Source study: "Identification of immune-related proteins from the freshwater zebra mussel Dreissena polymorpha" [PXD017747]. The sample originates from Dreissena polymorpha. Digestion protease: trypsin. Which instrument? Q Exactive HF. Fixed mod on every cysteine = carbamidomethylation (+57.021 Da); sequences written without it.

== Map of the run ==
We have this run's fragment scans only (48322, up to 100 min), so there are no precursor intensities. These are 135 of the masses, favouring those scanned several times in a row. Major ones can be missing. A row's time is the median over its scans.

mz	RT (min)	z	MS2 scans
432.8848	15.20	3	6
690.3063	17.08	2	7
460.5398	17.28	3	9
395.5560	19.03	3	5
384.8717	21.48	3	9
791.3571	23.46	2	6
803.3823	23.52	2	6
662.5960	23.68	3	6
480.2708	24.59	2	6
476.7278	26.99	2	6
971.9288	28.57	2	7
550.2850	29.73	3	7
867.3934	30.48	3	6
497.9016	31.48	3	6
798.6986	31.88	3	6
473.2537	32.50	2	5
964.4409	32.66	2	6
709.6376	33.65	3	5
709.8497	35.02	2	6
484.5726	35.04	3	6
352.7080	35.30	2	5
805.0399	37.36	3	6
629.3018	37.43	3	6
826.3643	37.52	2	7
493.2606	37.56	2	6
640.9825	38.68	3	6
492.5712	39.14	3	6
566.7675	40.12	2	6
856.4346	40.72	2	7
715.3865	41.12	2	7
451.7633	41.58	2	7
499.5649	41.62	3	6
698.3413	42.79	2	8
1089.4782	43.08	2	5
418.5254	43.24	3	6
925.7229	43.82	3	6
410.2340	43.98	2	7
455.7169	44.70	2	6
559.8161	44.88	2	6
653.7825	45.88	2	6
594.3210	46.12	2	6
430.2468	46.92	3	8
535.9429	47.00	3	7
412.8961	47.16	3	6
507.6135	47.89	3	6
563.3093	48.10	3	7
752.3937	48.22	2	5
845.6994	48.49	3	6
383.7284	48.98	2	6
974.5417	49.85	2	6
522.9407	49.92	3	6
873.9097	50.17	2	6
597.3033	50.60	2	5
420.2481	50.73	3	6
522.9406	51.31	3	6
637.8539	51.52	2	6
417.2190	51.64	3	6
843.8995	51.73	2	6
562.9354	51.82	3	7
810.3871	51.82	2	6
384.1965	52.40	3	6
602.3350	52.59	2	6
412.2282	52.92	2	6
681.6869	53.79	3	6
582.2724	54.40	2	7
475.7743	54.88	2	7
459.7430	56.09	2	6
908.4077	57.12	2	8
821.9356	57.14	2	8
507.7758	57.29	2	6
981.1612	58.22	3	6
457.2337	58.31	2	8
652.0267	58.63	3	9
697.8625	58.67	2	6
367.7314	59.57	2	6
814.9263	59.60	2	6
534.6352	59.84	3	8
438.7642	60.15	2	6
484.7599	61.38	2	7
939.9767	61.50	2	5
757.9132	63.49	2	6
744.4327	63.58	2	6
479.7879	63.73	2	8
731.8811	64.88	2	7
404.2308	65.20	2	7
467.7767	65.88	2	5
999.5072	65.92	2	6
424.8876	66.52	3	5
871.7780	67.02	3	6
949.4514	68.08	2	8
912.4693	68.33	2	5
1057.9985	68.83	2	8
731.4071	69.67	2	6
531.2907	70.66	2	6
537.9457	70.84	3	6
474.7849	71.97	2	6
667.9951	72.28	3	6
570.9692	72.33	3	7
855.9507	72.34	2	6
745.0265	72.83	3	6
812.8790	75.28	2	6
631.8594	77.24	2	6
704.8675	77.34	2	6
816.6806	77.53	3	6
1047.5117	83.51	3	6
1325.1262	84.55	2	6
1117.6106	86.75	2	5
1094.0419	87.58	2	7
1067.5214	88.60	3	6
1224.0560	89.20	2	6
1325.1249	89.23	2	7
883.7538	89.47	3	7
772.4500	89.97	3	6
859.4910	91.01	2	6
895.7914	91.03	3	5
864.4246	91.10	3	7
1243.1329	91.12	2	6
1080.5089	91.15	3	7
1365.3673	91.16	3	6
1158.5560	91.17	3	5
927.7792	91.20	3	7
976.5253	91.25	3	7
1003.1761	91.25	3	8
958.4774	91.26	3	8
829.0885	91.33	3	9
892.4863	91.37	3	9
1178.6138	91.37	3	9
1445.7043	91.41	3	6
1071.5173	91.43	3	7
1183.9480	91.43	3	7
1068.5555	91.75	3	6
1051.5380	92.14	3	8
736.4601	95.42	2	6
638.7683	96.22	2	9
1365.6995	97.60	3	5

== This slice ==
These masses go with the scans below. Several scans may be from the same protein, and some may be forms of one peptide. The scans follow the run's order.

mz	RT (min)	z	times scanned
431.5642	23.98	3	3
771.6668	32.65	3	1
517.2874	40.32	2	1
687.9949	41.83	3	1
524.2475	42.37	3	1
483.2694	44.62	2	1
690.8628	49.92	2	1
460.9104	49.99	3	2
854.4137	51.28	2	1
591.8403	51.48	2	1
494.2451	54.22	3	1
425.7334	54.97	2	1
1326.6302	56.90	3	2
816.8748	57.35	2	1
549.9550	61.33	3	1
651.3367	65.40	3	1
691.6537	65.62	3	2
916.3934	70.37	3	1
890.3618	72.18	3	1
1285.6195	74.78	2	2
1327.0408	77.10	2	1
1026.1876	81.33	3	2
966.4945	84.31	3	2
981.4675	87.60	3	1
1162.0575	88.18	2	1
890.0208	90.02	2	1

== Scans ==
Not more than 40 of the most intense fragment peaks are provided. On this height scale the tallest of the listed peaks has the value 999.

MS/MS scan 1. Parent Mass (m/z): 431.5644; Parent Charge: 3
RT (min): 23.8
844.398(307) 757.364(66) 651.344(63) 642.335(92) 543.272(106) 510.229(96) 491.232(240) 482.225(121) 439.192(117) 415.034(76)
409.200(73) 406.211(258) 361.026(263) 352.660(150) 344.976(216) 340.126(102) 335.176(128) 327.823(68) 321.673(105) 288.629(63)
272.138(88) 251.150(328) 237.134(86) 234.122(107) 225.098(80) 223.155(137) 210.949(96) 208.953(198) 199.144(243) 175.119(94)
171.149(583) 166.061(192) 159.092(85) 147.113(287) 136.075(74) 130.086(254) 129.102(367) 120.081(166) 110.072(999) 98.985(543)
Possible peptides: {"VVLHSDVHAGMK": "high"}
Protein: Uncharacterized protein (DPMN_089093, A0A9D4KVR5)
Annotated peaks: [(110.072, "imm H"), (129.102, "y1-H2O"), (130.086, "y1-NH3"), (147.113, "y1"), (171.149, "a2"), (199.144, "b2"), (223.155, "int. LH-CO"), (225.098, "int. HS"), (237.134, "int. VH"), (251.150, "int. LH"), (272.138, "y5 2+"), (321.673, "y6 2+"), (327.823, "y9 3+"), (335.176, "y3"), (340.126, "int. HSD"), (406.211, "y4"), (439.192, "int. HSDV"), (482.225, "y9-H2O 2+"), (491.232, "y9 2+"), (543.272, "y5"), (642.335, "y6"), (651.344, "b6"), (757.364, "y7"), (844.398, "y8")]

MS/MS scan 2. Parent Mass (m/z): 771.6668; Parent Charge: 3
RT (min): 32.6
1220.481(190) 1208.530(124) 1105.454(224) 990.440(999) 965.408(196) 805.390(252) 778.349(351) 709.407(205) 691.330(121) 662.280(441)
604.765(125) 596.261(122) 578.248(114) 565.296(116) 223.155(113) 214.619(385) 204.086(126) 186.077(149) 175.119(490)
Possible peptides: {"FRCNLNCKDDPDNCISER": "high"}
Protein: Alpha-galactosidase (DPMN_107322, A0A9D4K6V2)
Annotated peaks: [(175.119, "y1"), (578.248, "b4"), (596.261, "b9-NH3 2+"), (604.765, "b9 2+"), (662.280, "b10 2+"), (691.330, "b5"), (778.349, "y6"), (965.408, "b7"), (990.440, "y8"), (1105.454, "y9"), (1208.530, "b9"), (1220.481, "y10")]

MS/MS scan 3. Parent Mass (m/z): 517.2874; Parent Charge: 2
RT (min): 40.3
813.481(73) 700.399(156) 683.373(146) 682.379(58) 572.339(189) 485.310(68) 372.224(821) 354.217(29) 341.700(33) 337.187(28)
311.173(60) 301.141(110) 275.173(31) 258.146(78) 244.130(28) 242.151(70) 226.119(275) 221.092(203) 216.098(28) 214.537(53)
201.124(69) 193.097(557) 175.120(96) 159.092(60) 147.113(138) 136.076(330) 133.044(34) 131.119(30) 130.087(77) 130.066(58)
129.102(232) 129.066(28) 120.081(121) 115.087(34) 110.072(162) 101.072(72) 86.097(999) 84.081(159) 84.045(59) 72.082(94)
Possible peptides: {"GYIQSLPQK": "high"}
Protein: Mitogen-activated protein kinase (DPMN_007746, A0A9D4MWR7)
Annotated peaks: [(84.045, "imm Q-NH3"), (84.081, "imm K-NH3"), (86.097, "imm L/I"), (101.072, "imm Q"), (129.102, "y1-H2O"), (130.087, "y1-NH3"), (136.076, "imm Y"), (147.113, "y1"), (193.097, "a2"), (201.124, "int. SL"), (216.098, "int. QS"), (221.092, "b2"), (226.119, "int. PQ"), (242.151, "int. IQ"), (258.146, "y2-NH3"), (275.173, "y2"), (341.700, "y6-H2O 2+"), (372.224, "y3"), (485.310, "y4"), (572.339, "y5"), (683.373, "y6-NH3"), (700.399, "y6"), (813.481, "y7")]

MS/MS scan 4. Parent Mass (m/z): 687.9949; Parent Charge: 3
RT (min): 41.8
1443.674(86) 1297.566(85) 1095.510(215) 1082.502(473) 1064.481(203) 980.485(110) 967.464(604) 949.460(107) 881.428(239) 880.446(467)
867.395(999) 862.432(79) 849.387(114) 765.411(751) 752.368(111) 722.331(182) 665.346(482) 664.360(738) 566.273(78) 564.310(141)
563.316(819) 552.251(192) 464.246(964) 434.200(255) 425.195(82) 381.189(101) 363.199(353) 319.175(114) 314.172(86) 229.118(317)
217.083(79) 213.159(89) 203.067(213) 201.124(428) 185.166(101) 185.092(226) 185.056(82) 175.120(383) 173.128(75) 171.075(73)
Possible peptides: {"VGSHGNLSDLDSDTTVTSTR": "high"}
Protein: Uncharacterized protein (DPMN_106527, A0A9D4K5D3)
Annotated peaks: [(173.128, "int. LS-CO"), (175.120, "y1"), (185.056, "int. SD-H2O"), (201.124, "int. LS"), (203.067, "int. SD"), (217.083, "int. DT"), (229.118, "int. DL"), (363.199, "y3"), (381.189, "b4"), (425.195, "b9-H2O 2+"), (434.200, "b9 2+"), (464.246, "y4"), (552.251, "b6"), (563.316, "y5"), (664.360, "y6"), (665.346, "b7"), (752.368, "b8"), (765.411, "y7"), (849.387, "b9-H2O"), (862.432, "y8-H2O"), (867.395, "b9"), (880.446, "y8"), (949.460, "y9-H2O"), (967.464, "y9"), (980.485, "b10"), (1064.481, "y10-H2O"), (1082.502, "y10"), (1095.510, "b11"), (1297.566, "b13")]

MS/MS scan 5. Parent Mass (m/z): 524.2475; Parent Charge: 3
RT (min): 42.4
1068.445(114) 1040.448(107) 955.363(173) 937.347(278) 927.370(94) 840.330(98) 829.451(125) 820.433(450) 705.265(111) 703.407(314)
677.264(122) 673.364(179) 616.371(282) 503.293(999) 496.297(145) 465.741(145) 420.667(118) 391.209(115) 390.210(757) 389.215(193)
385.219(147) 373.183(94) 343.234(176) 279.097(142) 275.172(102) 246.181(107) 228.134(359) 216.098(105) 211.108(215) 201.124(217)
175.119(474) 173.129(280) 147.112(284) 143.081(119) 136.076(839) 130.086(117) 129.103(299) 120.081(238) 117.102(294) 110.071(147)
Possible peptides: {"GCDRDTYSILSQR": "high"}
Protein: Cadherin domain-containing protein (DPMN_047793, A0A9D4D9H9)
Annotated peaks: [(136.076, "imm Y"), (173.129, "int. SI-CO"), (175.119, "y1"), (201.124, "int. SI"), (216.098, "int. SQ"), (373.183, "y3-NH3"), (390.210, "y3"), (503.293, "y4"), (616.371, "y5"), (677.264, "a6"), (703.407, "y6"), (705.265, "b6"), (937.347, "b8-H2O"), (955.363, "b8"), (1040.448, "a9"), (1068.445, "b9")]

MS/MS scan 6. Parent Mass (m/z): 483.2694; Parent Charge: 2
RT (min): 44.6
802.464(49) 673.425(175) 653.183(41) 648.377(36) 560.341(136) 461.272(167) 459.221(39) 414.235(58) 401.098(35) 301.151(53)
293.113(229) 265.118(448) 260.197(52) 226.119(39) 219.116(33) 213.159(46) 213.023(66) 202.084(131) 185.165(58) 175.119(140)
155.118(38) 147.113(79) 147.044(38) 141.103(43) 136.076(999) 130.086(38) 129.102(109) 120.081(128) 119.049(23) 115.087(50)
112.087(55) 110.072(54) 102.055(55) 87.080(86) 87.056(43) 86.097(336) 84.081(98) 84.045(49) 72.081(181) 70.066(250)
Possible peptides: {"YEIVSNIK": "high"}
Protein: Cadherin domain-containing protein (DPMN_047793, A0A9D4D9H9)
Annotated peaks: [(72.081, "imm V"), (84.045, "imm E-H2O"), (84.081, "imm K-NH3"), (86.097, "imm L/I"), (87.056, "imm N"), (102.055, "imm E"), (129.102, "y1-H2O"), (130.086, "y1-NH3"), (136.076, "imm Y"), (147.113, "y1"), (185.165, "int. IV-CO"), (202.084, "int. SN"), (213.159, "int. IV"), (260.197, "y2"), (265.118, "a2"), (293.113, "b2"), (301.151, "int. VSN"), (414.235, "int. IVSN"), (461.272, "y4"), (560.341, "y5"), (673.425, "y6"), (802.464, "y7")]

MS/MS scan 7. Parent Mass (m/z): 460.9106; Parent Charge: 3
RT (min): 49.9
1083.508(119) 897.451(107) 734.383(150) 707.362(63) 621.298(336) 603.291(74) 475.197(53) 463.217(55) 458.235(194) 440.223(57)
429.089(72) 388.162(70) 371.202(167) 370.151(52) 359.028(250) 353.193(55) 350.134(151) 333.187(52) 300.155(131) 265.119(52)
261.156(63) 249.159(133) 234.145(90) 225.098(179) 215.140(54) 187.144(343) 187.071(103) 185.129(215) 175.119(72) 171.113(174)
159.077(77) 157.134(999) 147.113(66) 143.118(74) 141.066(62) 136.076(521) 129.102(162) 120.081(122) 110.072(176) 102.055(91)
Possible peptides: {"AIIGEYIYSHSK": "high"}
Protein: Integrin beta (DPMN_058430, A0A9D4C1R3)
Annotated peaks: [(102.055, "imm E"), (110.072, "imm H"), (129.102, "y1-H2O"), (136.076, "imm Y"), (143.118, "int. IG-CO"), (147.113, "y1"), (157.134, "a2"), (159.077, "int. GE-CO"), (171.113, "int. IG"), (185.129, "b2"), (187.071, "int. GE"), (225.098, "int. SH"), (234.145, "y2"), (300.155, "int. IGE"), (350.134, "int. GEY"), (353.193, "y3-H2O"), (370.151, "int. YSH-H2O"), (371.202, "y3"), (388.162, "int. YSH"), (440.223, "y4-H2O"), (458.235, "y4"), (463.217, "int. IGEY"), (475.197, "int. YSHS"), (603.291, "y5-H2O"), (621.298, "y5"), (734.383, "y6"), (897.451, "y7"), (1083.508, "y9")]

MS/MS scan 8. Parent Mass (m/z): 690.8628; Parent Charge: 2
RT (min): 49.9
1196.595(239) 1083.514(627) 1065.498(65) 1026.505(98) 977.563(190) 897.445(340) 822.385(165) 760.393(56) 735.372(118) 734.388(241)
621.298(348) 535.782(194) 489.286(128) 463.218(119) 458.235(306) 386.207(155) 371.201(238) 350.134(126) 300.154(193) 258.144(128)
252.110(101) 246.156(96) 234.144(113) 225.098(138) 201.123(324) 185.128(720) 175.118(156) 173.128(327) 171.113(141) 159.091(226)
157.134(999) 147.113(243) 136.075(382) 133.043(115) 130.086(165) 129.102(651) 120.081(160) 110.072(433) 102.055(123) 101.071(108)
The same neutral mass as scan 7, at another charge and at about the same time. The peaks in common include scan 7's y1, y2, y3, y4, y5, y6, y7 and y9.
Possible peptides: {"AIIGEYIYSHSK": "high"}
Protein: Integrin beta (DPMN_058430, A0A9D4C1R3)
Annotated peaks: [(102.055, "imm E"), (110.072, "imm H"), (129.102, "y1-H2O"), (130.086, "y1-NH3"), (136.075, "imm Y"), (147.113, "y1"), (157.134, "a2"), (171.113, "int. IG"), (185.128, "b2"), (225.098, "int. SH"), (234.144, "y2"), (300.154, "int. IGE"), (350.134, "int. GEY"), (371.201, "y3"), (458.235, "y4"), (463.218, "int. IGEY"), (621.298, "y5"), (734.388, "y6"), (897.445, "y7"), (1026.505, "y8"), (1065.498, "y9-H2O"), (1083.514, "y9"), (1196.595, "y10")]

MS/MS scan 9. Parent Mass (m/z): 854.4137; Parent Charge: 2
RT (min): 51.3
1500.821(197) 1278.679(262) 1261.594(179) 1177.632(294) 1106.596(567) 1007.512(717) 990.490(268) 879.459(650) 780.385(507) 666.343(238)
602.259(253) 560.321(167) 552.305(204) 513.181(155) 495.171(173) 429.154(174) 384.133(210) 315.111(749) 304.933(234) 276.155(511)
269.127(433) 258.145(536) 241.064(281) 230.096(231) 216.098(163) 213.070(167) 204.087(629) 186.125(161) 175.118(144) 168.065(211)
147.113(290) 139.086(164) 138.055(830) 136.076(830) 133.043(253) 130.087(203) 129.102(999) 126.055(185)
Possible peptides: unidentified

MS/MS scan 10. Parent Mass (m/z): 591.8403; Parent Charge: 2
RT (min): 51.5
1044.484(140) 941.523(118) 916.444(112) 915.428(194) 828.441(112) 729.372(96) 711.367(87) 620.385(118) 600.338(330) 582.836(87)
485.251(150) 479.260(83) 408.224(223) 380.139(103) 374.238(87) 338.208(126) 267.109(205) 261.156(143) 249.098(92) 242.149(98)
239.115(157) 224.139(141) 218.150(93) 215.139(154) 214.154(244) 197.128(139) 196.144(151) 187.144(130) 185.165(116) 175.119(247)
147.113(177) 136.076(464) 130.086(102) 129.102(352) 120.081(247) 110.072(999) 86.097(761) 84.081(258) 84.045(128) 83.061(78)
Possible peptides: {"QLLVEPEGVAK": "high"}
Protein: CD109 antigen (DPMN_108528, A0A9D4K9B4)
Annotated peaks: [(84.045, "imm E-H2O"), (84.081, "imm K-NH3"), (86.097, "imm L/I"), (129.102, "y1-H2O"), (130.086, "y1-NH3"), (147.113, "y1"), (214.154, "a2"), (218.150, "y2"), (224.139, "b2-H2O"), (242.149, "b2"), (338.208, "b3-NH3"), (374.238, "y4"), (582.836, "p-H2O 2+"), (600.338, "y6"), (711.367, "y7-H2O"), (729.372, "y7"), (828.441, "y8"), (941.523, "y9")]

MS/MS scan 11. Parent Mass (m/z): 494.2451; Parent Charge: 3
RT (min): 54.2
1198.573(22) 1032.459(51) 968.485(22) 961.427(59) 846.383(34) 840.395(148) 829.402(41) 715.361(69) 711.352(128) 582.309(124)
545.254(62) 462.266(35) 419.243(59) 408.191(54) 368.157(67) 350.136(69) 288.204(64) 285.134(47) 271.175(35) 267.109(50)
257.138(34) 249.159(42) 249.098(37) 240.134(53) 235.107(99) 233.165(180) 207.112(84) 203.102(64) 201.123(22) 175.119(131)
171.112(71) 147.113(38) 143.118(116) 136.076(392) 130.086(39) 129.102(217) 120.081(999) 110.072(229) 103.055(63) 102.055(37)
Possible peptides: {"LGIYADMGLHTCK isolated at M+2": "high"}
Protein: Alpha-galactosidase (DPMN_107322, A0A9D4K6V2)
Annotated peaks: [(110.072, "imm H"), (129.102, "y1-H2O"), (130.086, "y1-NH3"), (136.076, "imm Y"), (143.118, "a2"), (147.113, "y1"), (171.112, "b2"), (350.136, "int. YAD"), (408.191, "y3"), (545.254, "y4"), (715.361, "y6"), (846.383, "y7"), (961.427, "y8"), (1032.459, "y9")]

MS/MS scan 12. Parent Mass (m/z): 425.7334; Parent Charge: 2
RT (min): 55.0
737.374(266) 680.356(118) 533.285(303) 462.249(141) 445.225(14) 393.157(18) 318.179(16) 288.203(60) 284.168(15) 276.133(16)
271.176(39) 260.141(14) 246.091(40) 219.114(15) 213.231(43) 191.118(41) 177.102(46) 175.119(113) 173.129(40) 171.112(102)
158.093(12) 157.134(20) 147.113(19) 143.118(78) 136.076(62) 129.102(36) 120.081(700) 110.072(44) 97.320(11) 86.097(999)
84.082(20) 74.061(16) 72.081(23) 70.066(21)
Possible peptides: {"FVAMNIR": "very low", "LGFMLNR": "very low"}
Protein: Fibrinogen C-terminal domain-containing protein (DPMN_145215, A0A9D4F7Y5), if the peptide is right
Annotated peaks (best match): [(72.081, "imm V"), (86.097, "imm L/I"), (120.081, "imm F"), (143.118, "int. VA-CO"), (158.093, "y1-NH3"), (171.112, "int. VA"), (175.119, "y1"), (246.091, "int. MN"), (271.176, "y2-NH3"), (288.203, "y2"), (318.179, "b3"), (533.285, "y4")]

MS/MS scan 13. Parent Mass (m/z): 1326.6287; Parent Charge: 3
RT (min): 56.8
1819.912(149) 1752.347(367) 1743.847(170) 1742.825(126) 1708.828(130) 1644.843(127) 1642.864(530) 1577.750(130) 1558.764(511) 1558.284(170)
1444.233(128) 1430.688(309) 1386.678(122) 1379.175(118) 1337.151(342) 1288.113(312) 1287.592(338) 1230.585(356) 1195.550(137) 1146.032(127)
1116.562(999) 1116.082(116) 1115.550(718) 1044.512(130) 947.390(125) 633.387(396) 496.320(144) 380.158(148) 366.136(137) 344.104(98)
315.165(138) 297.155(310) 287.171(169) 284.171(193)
Possible peptides: {"GGSLCSGN[Deamidated]ETELVVNNDRQQGALFSLDACNHHLVHK": "very low", "GGSLCSGNETELVVNN[Deamidated]DRQQGALFSLDACNHHLVHK": "very low", "GGSLCSGNETELVVN[Deamidated]NDRQQGALFSLDACNHHLVHK": "very low"}
Protein: Uncharacterized protein (DPMN_089093, A0A9D4KVR5), if the peptide is right
Annotated peaks (best match): [(284.171, "y2"), (287.171, "a4"), (297.155, "b4-H2O"), (315.165, "b4"), (496.320, "y4"), (633.387, "y5"), (1044.512, "y8"), (1115.550, "y9"), (1116.082, "y19 2+"), (1230.585, "y10"), (1337.151, "y23 2+"), (1386.678, "y24 2+"), (1430.688, "y12"), (1558.284, "y27 2+"), (1577.750, "y13"), (1708.828, "y30 2+"), (1743.847, "y15-H2O"), (1752.347, "y31 2+")]

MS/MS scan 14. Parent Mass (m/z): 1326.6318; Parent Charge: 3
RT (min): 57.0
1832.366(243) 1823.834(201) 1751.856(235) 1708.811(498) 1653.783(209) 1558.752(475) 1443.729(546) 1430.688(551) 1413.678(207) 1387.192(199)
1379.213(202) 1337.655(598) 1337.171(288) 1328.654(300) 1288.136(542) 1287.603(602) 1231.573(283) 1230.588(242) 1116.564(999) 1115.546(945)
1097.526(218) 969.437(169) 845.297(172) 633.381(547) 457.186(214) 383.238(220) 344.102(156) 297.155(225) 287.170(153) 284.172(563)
Possible peptides: {"GGSLCSGNETELVVNNDRQ[Deamidated]QGALFSLDACNHHLVHK": "very low", "GGSLCSGNETELVVNNDRQQ[Deamidated]GALFSLDACNHHLVHK": "very low", "GGSLCSGNETELVVNN[Deamidated]DRQQGALFSLDACNHHLVHK": "very low", "GGSLCSGNETELVVN[Deamidated]NDRQQGALFSLDACNHHLVHK": "very low"}
Protein: Uncharacterized protein (DPMN_089093, A0A9D4KVR5)
Annotated peaks (best match): [(284.172, "y2"), (297.155, "b4-H2O"), (383.238, "y3"), (457.186, "b5-H2O"), (633.381, "y5"), (845.297, "b9-NH3"), (1115.546, "y9"), (1116.564, "y19 2+"), (1230.588, "y10"), (1288.136, "y22 2+"), (1328.654, "y23-H2O 2+"), (1337.655, "y23 2+"), (1387.192, "y24 2+"), (1413.678, "y12-NH3"), (1430.688, "y12"), (1443.729, "y25 2+"), (1558.752, "y27 2+"), (1708.811, "y30 2+"), (1823.834, "y32-NH3 2+"), (1832.366, "y32 2+")]

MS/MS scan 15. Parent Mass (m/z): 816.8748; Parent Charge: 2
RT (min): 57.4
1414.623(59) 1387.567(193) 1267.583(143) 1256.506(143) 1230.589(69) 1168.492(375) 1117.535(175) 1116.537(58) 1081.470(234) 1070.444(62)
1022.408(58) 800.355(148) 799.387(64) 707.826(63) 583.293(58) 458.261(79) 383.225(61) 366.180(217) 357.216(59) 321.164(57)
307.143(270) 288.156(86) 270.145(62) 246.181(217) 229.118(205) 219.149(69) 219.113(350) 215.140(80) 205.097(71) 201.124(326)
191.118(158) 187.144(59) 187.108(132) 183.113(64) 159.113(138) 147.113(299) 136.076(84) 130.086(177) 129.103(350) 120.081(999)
Possible peptides: {"FAFVSPCNANQEVK + a sodium ion in place of a proton (+21.982 Da) (site open)": "low"}
Protein: Uncharacterized protein (DPMN_089093, A0A9D4KVR5), if the peptide is right
Annotated peaks: [(120.081, "imm F"), (129.103, "y1-H2O"), (130.086, "y1-NH3"), (147.113, "y1"), (159.113, "int. VS-CO"), (187.108, "int. VS"), (191.118, "a2"), (219.113, "b2"), (246.181, "y2"), (366.180, "b3"), (707.826, "y12 2+"), (1081.470, "y9"), (1168.492, "y10"), (1267.583, "y11"), (1387.567, "b12"), (1414.623, "y12")]

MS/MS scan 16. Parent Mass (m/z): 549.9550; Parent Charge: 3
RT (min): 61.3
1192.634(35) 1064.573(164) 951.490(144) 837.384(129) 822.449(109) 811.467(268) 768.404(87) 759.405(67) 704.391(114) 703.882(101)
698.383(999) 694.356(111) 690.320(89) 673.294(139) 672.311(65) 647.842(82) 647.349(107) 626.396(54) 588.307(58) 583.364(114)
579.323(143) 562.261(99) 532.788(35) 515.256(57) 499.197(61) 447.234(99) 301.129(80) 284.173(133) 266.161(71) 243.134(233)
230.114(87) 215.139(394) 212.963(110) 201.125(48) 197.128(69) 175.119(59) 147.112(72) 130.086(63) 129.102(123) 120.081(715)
Possible peptides: {"VRLVDDLFQN[Deamidated]YHK": "high"}
Protein: Neurotransmitter-gated ion-channel ligand-binding domain-containing protein (DPMN_084152, A0A9D3YCL8)
Annotated peaks: [(120.081, "b2-NH3 2+"), (129.102, "y1-H2O"), (130.086, "y1-NH3"), (147.112, "y1"), (266.161, "y2-H2O"), (284.173, "y2"), (301.129, "int. YH"), (447.234, "y3"), (562.261, "y4"), (673.294, "y5-NH3"), (690.320, "y5"), (698.383, "b6"), (811.467, "b7"), (837.384, "y6")]

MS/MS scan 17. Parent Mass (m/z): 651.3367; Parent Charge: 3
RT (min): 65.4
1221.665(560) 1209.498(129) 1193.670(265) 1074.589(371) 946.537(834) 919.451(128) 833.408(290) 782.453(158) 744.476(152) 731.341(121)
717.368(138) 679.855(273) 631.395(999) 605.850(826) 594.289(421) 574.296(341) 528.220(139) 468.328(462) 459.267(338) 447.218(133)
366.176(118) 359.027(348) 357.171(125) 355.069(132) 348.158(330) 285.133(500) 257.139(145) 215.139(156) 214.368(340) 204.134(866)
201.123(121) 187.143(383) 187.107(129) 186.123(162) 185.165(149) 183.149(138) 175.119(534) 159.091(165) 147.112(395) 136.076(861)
Possible peptides: {"RVLVYISDAGFHFAGDGK": "high"}
Protein: Integrin beta (DPMN_058430, A0A9D4C1R3)
Annotated peaks: [(136.076, "imm Y"), (147.112, "y1"), (186.123, "y2-H2O"), (187.107, "y2-NH3"), (201.123, "int. IS"), (204.134, "y2"), (257.139, "int. FH-CO"), (285.133, "int. FH"), (357.171, "y7-H2O 2+"), (366.176, "y7 2+"), (447.218, "y5"), (468.328, "b4"), (594.289, "y6"), (631.395, "b5"), (679.855, "b12 2+"), (731.341, "y7"), (744.476, "b6"), (946.537, "b8"), (1074.589, "b10"), (1193.670, "a11"), (1221.665, "b11")]

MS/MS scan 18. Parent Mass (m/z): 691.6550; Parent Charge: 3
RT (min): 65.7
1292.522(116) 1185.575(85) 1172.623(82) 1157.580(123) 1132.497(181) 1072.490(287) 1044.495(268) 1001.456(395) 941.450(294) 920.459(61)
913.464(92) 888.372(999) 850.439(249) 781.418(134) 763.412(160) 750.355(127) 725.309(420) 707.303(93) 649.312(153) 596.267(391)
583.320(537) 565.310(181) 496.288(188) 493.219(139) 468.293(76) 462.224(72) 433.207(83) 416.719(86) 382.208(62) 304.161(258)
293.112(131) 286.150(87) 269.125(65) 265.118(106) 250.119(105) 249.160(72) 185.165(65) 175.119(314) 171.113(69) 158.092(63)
Possible peptides: unknown

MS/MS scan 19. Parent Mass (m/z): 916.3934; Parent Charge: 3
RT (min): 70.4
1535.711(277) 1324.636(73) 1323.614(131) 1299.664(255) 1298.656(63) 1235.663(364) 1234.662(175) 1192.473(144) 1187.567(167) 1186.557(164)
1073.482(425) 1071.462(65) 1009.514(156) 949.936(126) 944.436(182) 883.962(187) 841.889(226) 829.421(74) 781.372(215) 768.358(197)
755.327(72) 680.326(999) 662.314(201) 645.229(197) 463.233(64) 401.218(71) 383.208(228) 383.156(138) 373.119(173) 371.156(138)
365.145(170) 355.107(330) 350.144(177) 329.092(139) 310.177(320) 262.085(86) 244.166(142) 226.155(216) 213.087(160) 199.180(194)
Possible peptides: {"ETCTNGWTDFPDHIEYTPGSEYK": "high"}
Protein: Cadherin domain-containing protein (DPMN_047793, A0A9D4D9H9)
Annotated peaks: [(213.087, "b2-H2O"), (262.085, "int. TC"), (310.177, "y2"), (350.144, "int. PDH"), (371.156, "int. PGSE"), (373.119, "b3-H2O"), (463.233, "int. PDHI"), (645.229, "b6-H2O"), (662.314, "y11 2+"), (680.326, "y6"), (768.358, "y13 2+"), (781.372, "y7"), (841.889, "y14 2+"), (944.436, "y8"), (949.936, "y16 2+"), (1071.462, "y18 2+"), (1073.482, "y9"), (1186.557, "y10"), (1187.567, "y10 M+1"), (1323.614, "y11"), (1535.711, "y13")]

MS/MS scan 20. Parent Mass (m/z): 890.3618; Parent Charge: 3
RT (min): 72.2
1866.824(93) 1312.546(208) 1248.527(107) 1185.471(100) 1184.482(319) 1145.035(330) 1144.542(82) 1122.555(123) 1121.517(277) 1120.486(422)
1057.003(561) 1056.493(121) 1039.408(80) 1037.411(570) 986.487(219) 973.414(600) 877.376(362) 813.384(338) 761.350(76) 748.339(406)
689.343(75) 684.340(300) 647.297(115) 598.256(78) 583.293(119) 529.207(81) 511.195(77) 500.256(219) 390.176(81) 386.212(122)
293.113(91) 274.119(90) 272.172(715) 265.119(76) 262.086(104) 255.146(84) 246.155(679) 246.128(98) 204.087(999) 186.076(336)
Possible peptides: {"GSSWEGSLTCYEQFCETM[Oxidation]NNPR": "fairly high"}
Protein: Sushi domain-containing protein (DPMN_104930, A0A9D4HCE4)
Annotated peaks: [(255.146, "y2-NH3"), (272.172, "y2"), (386.212, "y3"), (500.256, "y4"), (529.207, "b5-H2O"), (583.293, "y5-CH4SO"), (647.297, "y5"), (684.340, "y6-CH4SO"), (748.339, "y6"), (813.384, "y7-CH4SO"), (877.376, "y7"), (973.414, "y8-CH4SO"), (1037.411, "y8"), (1120.486, "y9-CH4SO"), (1184.482, "y9"), (1312.546, "y10")]

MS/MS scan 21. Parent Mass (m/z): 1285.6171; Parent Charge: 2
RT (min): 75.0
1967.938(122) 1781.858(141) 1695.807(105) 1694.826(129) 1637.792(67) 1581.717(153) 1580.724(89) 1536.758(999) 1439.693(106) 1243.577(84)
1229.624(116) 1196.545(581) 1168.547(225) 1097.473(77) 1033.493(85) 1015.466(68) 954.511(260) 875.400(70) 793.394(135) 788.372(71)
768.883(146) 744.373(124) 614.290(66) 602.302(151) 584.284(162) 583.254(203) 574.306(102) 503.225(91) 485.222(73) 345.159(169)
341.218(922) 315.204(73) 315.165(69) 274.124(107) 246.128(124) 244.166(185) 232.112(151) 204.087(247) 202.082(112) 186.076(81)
Possible peptides: unidentified
Several fragments fit a peptide of similar m/z: CLATGVWSGTPPVCEPISCGVPPK, charge 2, m/z 1285.11; its peaks: y2 244.166, b2 274.124, y3 341.218, b3 345.159, b5 503.225, y7 744.373, b7 788.372, y9 954.511, y11 1243.577, y13 1439.693, y14 1536.758, y15 1637.792, y16 1694.826, y17 1781.858, y18 1967.938

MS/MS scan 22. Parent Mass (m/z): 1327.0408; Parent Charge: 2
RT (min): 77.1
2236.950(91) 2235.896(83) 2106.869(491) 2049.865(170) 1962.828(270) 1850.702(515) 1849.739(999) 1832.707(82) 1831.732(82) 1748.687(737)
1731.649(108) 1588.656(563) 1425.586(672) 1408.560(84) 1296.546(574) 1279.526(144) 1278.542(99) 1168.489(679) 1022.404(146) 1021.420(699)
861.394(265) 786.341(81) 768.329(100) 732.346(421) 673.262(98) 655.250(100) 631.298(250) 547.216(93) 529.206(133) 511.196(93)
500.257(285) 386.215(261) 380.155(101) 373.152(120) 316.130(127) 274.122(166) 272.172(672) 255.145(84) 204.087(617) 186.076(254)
Against scan 20, the neutral mass is about 16.00 Da lighter. Recurring here: that scan's y2, y3 and y4. Shifted by that mass: that scan's y5 to 631.298, y6 to 732.346, y7 to 861.394, y8 to 1021.420, y9 to 1168.489.
Possible peptides: {"GSSWEGSLTCYEQFCETMNNPR": "high"}
Protein: Sushi domain-containing protein (DPMN_104930, A0A9D4HCE4)
Annotated peaks: [(255.145, "y2-NH3"), (272.172, "y2"), (316.130, "int. WE"), (373.152, "int. WEG"), (386.215, "y3"), (500.257, "y4"), (529.206, "b5-H2O"), (547.216, "b5"), (631.298, "y5"), (673.262, "b7-H2O"), (732.346, "y6"), (786.341, "b8-H2O"), (861.394, "y7"), (1021.420, "y8"), (1168.489, "y9"), (1278.542, "y10-H2O"), (1279.526, "y10-NH3"), (1296.546, "y10"), (1408.560, "y11-NH3"), (1425.586, "y11"), (1588.656, "y12"), (1731.649, "y13-NH3"), (1748.687, "y13"), (1831.732, "y14-H2O"), (1832.707, "y14-NH3"), (1849.739, "y14"), (1962.828, "y15"), (2049.865, "y16"), (2106.869, "y17"), (2235.896, "y18")]

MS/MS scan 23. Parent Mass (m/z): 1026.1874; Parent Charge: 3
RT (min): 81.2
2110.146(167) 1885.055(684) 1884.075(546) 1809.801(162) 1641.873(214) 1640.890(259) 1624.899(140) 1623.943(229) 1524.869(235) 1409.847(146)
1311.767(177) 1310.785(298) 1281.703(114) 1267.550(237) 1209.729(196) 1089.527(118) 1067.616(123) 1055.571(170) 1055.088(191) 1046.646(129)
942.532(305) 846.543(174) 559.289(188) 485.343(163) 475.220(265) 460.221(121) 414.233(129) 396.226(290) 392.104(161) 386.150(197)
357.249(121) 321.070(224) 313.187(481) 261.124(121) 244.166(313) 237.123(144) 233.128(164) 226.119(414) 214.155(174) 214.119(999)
Possible peptides: {"NVVTYACCPQPYVDVTYTVTFIKLPK": "high"}
Protein: Neurotransmitter-gated ion-channel ligand-binding domain-containing protein (DPMN_084152, A0A9D3YCL8)
Annotated peaks: [(214.119, "b2"), (226.119, "int. PQ"), (233.128, "int. PY-CO"), (244.166, "y2"), (261.124, "int. PY"), (313.187, "b3"), (321.070, "int. CC"), (357.249, "y3"), (386.150, "int. CPQ"), (392.104, "int. ACC"), (396.226, "b4-H2O"), (414.233, "b4"), (475.220, "int. PYVD"), (485.343, "y4"), (559.289, "b5-H2O"), (846.543, "y7"), (942.532, "y16 2+"), (1046.646, "y9"), (1055.088, "y18 2+"), (1209.729, "y10"), (1310.785, "y11"), (1409.847, "y12"), (1524.869, "y13"), (1623.943, "y14"), (1884.075, "y16")]

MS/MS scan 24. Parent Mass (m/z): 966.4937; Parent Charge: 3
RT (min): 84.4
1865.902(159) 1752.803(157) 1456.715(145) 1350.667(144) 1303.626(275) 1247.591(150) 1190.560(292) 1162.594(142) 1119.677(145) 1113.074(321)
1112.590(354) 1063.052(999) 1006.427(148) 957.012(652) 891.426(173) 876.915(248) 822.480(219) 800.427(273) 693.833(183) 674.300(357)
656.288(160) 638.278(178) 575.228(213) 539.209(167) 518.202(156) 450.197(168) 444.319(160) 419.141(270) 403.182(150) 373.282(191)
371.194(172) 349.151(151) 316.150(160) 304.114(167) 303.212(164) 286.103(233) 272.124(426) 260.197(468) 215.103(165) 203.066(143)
Possible peptides: no confident match

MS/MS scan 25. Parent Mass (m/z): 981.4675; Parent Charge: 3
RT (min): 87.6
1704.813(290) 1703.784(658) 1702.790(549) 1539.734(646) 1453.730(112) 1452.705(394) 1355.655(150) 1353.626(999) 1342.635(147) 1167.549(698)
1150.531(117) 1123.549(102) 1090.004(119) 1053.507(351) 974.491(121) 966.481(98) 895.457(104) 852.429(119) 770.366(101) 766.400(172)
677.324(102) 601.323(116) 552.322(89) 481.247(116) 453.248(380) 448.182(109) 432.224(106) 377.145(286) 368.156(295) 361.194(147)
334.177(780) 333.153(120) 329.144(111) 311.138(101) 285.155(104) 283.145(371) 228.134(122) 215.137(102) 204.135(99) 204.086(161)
Possible peptides: {"LGYFVNAFNDVYSVWNASEKNYWR": "fairly high"}
Protein: Transcobalamin-like C-terminal domain-containing protein (DPMN_089122, A0A9D4KVD0)
Annotated peaks: [(285.155, "int. VNA"), (311.138, "y4-NH3 2+"), (329.144, "int. NDV"), (333.153, "int. NAF"), (334.177, "b3"), (361.194, "y2"), (377.145, "int. FND"), (432.224, "int. FVNA"), (448.182, "int. AFND"), (453.248, "a4"), (481.247, "b4"), (677.324, "y10 2+"), (766.400, "y5"), (770.366, "y12 2+"), (895.457, "y6"), (1053.507, "y8"), (1150.531, "y9-NH3"), (1167.549, "y9"), (1353.626, "y10"), (1452.705, "y11"), (1539.734, "y12"), (1702.790, "y13"), (1703.784, "y13 M+1")]

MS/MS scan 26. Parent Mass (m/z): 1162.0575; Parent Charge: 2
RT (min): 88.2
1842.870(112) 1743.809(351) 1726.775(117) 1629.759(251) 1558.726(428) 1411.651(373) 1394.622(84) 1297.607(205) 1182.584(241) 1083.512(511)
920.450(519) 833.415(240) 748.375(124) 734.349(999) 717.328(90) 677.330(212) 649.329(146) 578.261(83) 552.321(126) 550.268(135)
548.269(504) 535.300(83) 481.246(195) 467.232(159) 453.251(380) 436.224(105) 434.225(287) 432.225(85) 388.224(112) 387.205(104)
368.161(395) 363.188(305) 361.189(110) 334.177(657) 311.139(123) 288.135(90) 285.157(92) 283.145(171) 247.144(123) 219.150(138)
Relative to scan 25, this peptide measures about 619.28 Da lighter. Recurring here: scan 25's b3 and b4. Shifted by that mass: that scan's y8 to 434.225 (y4 here), y9 to 548.269 (y5 here), y10 to 734.349 (y6 here), y11 to 833.415 (y7 here), y12 to 920.450 (y8 here).
Possible peptides: {"LGYFVNAFNDVYSVWNASEK": "high"}
Protein: Transcobalamin-like C-terminal domain-containing protein (DPMN_089122, A0A9D4KVD0)
Annotated peaks: [(219.150, "int. FV-CO"), (247.144, "int. FV"), (283.145, "int. YF-CO"), (285.157, "int. VNA"), (311.139, "int. YF"), (334.177, "b3"), (361.189, "int. FVN"), (363.188, "y3"), (368.161, "int. GYF"), (432.225, "int. FVNA"), (434.225, "y4"), (453.251, "a4"), (467.232, "int. GYFV"), (481.246, "b4"), (548.269, "y5"), (677.330, "b6-NH3"), (717.328, "y6-NH3"), (734.349, "y6"), (748.375, "b7-NH3"), (833.415, "y7"), (920.450, "y8"), (1083.512, "y9"), (1182.584, "y10"), (1297.607, "y11"), (1394.622, "y12-NH3"), (1411.651, "y12"), (1558.726, "y13"), (1629.759, "y14"), (1726.775, "y15-NH3"), (1743.809, "y15"), (1842.870, "y16")]

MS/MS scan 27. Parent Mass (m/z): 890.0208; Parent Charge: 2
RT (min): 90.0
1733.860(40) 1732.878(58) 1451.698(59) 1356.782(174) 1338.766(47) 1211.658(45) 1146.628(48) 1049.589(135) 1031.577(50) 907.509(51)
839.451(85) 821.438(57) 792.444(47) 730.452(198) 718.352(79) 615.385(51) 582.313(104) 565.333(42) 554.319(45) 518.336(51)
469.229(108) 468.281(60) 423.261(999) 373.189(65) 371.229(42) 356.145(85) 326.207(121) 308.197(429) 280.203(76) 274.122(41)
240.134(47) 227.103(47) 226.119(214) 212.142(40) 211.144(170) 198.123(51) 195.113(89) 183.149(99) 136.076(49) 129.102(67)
Possible peptides: not identified

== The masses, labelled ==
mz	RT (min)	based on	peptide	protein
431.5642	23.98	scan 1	VVLHSDVHAGMK	Uncharacterized protein (A0A9D4KVR5)
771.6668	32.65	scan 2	FRCNLNCKDDPDNCISER	Alpha-galactosidase (A0A9D4K6V2)
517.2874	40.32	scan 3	GYIQSLPQK	Mitogen-activated protein kinase (A0A9D4MWR7)
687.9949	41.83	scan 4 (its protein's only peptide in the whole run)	VGSHGNLSDLDSDTTVTSTR	Uncharacterized protein (A0A9D4K5D3) (rests on one peptide)
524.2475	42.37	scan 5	GCDRDTYSILSQR	Cadherin domain-containing protein (A0A9D4D9H9)
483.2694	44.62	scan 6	YEIVSNIK	Cadherin domain-containing protein (A0A9D4D9H9)
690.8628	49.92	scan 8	AIIGEYIYSHSK	Integrin beta (A0A9D4C1R3)
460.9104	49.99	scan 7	AIIGEYIYSHSK	Integrin beta (A0A9D4C1R3)
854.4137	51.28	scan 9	not assigned	-
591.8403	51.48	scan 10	QLLVEPEGVAK	CD109 antigen (A0A9D4K9B4)
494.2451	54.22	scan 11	LGIYADMGLHTCK isolated at M+2	Alpha-galactosidase (A0A9D4K6V2)
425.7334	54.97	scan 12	FVAMNIR (only a guess)	Fibrinogen C-terminal domain-containing protein (A0A9D4F7Y5), if the peptide is right
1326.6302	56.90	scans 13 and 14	GGSLCSGNETELVVNNDRQ[Deamidated]QGALFSLDACNHHLVHK (site uncertain)	Uncharacterized protein (A0A9D4KVR5)
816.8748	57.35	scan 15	FAFVSPCNANQEVK, carrying a sodium ion in place of a proton (+21.982 Da) at an undetermined site (only a guess)	Uncharacterized protein (A0A9D4KVR5), if the peptide is right
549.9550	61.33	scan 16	VRLVDDLFQN[Deamidated]YHK	Neurotransmitter-gated ion-channel ligand-binding domain-containing protein (A0A9D3YCL8)
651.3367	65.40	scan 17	RVLVYISDAGFHFAGDGK	Integrin beta (A0A9D4C1R3)
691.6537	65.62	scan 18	not assigned	-
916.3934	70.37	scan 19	ETCTNGWTDFPDHIEYTPGSEYK	Cadherin domain-containing protein (A0A9D4D9H9)
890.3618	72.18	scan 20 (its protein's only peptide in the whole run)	GSSWEGSLTCYEQFCETM[Oxidation]NNPR	Sushi domain-containing protein (A0A9D4HCE4) (rests on one peptide)
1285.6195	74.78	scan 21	not assigned	-
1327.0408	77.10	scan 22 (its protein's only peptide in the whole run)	GSSWEGSLTCYEQFCETMNNPR	Sushi domain-containing protein (A0A9D4HCE4) (rests on one peptide)
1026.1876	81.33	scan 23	NVVTYACCPQPYVDVTYTVTFIKLPK	Neurotransmitter-gated ion-channel ligand-binding domain-containing protein (A0A9D3YCL8)
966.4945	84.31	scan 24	not assigned	-
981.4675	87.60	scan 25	LGYFVNAFNDVYSVWNASEKNYWR	Transcobalamin-like C-terminal domain-containing protein (A0A9D4KVD0)
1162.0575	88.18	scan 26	LGYFVNAFNDVYSVWNASEK	Transcobalamin-like C-terminal domain-containing protein (A0A9D4KVD0)
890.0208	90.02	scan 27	not assigned	-

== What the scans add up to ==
- Scans 1 and 14: 2 peptides of Uncharacterized protein (DPMN_089093, A0A9D4KVR5). These scans cover residues 68-103 and 123-134 of its 150 residues. Scans 13 and 15 may belong here too.
- Scans 2 and 11: 2 peptides of Alpha-galactosidase (DPMN_107322, A0A9D4K6V2). These scans cover residues 47-64 and 128-140 of its 419 residues.
- Scans 5, 6 and 19: 3 peptides of Cadherin domain-containing protein (DPMN_047793, A0A9D4D9H9). These scans cover residues 77-84, 249-271 and 305-317 of its 581 residues.
- Scans 7, 8 and 17: 2 peptides of Integrin beta (DPMN_058430, A0A9D4C1R3). These scans cover residues 256-273 and 296-307 of its 519 residues.
- Scans 16 and 23: 2 peptides of Neurotransmitter-gated ion-channel ligand-binding domain-containing protein (DPMN_084152, A0A9D3YCL8). These scans cover residues 24-36 and 203-228 of its 230 residues.
- Scans 25 and 26: 2 peptides of Transcobalamin-like C-terminal domain-containing protein (DPMN_089122, A0A9D4KVD0). These scans cover residues 86-109 of its 139 residues.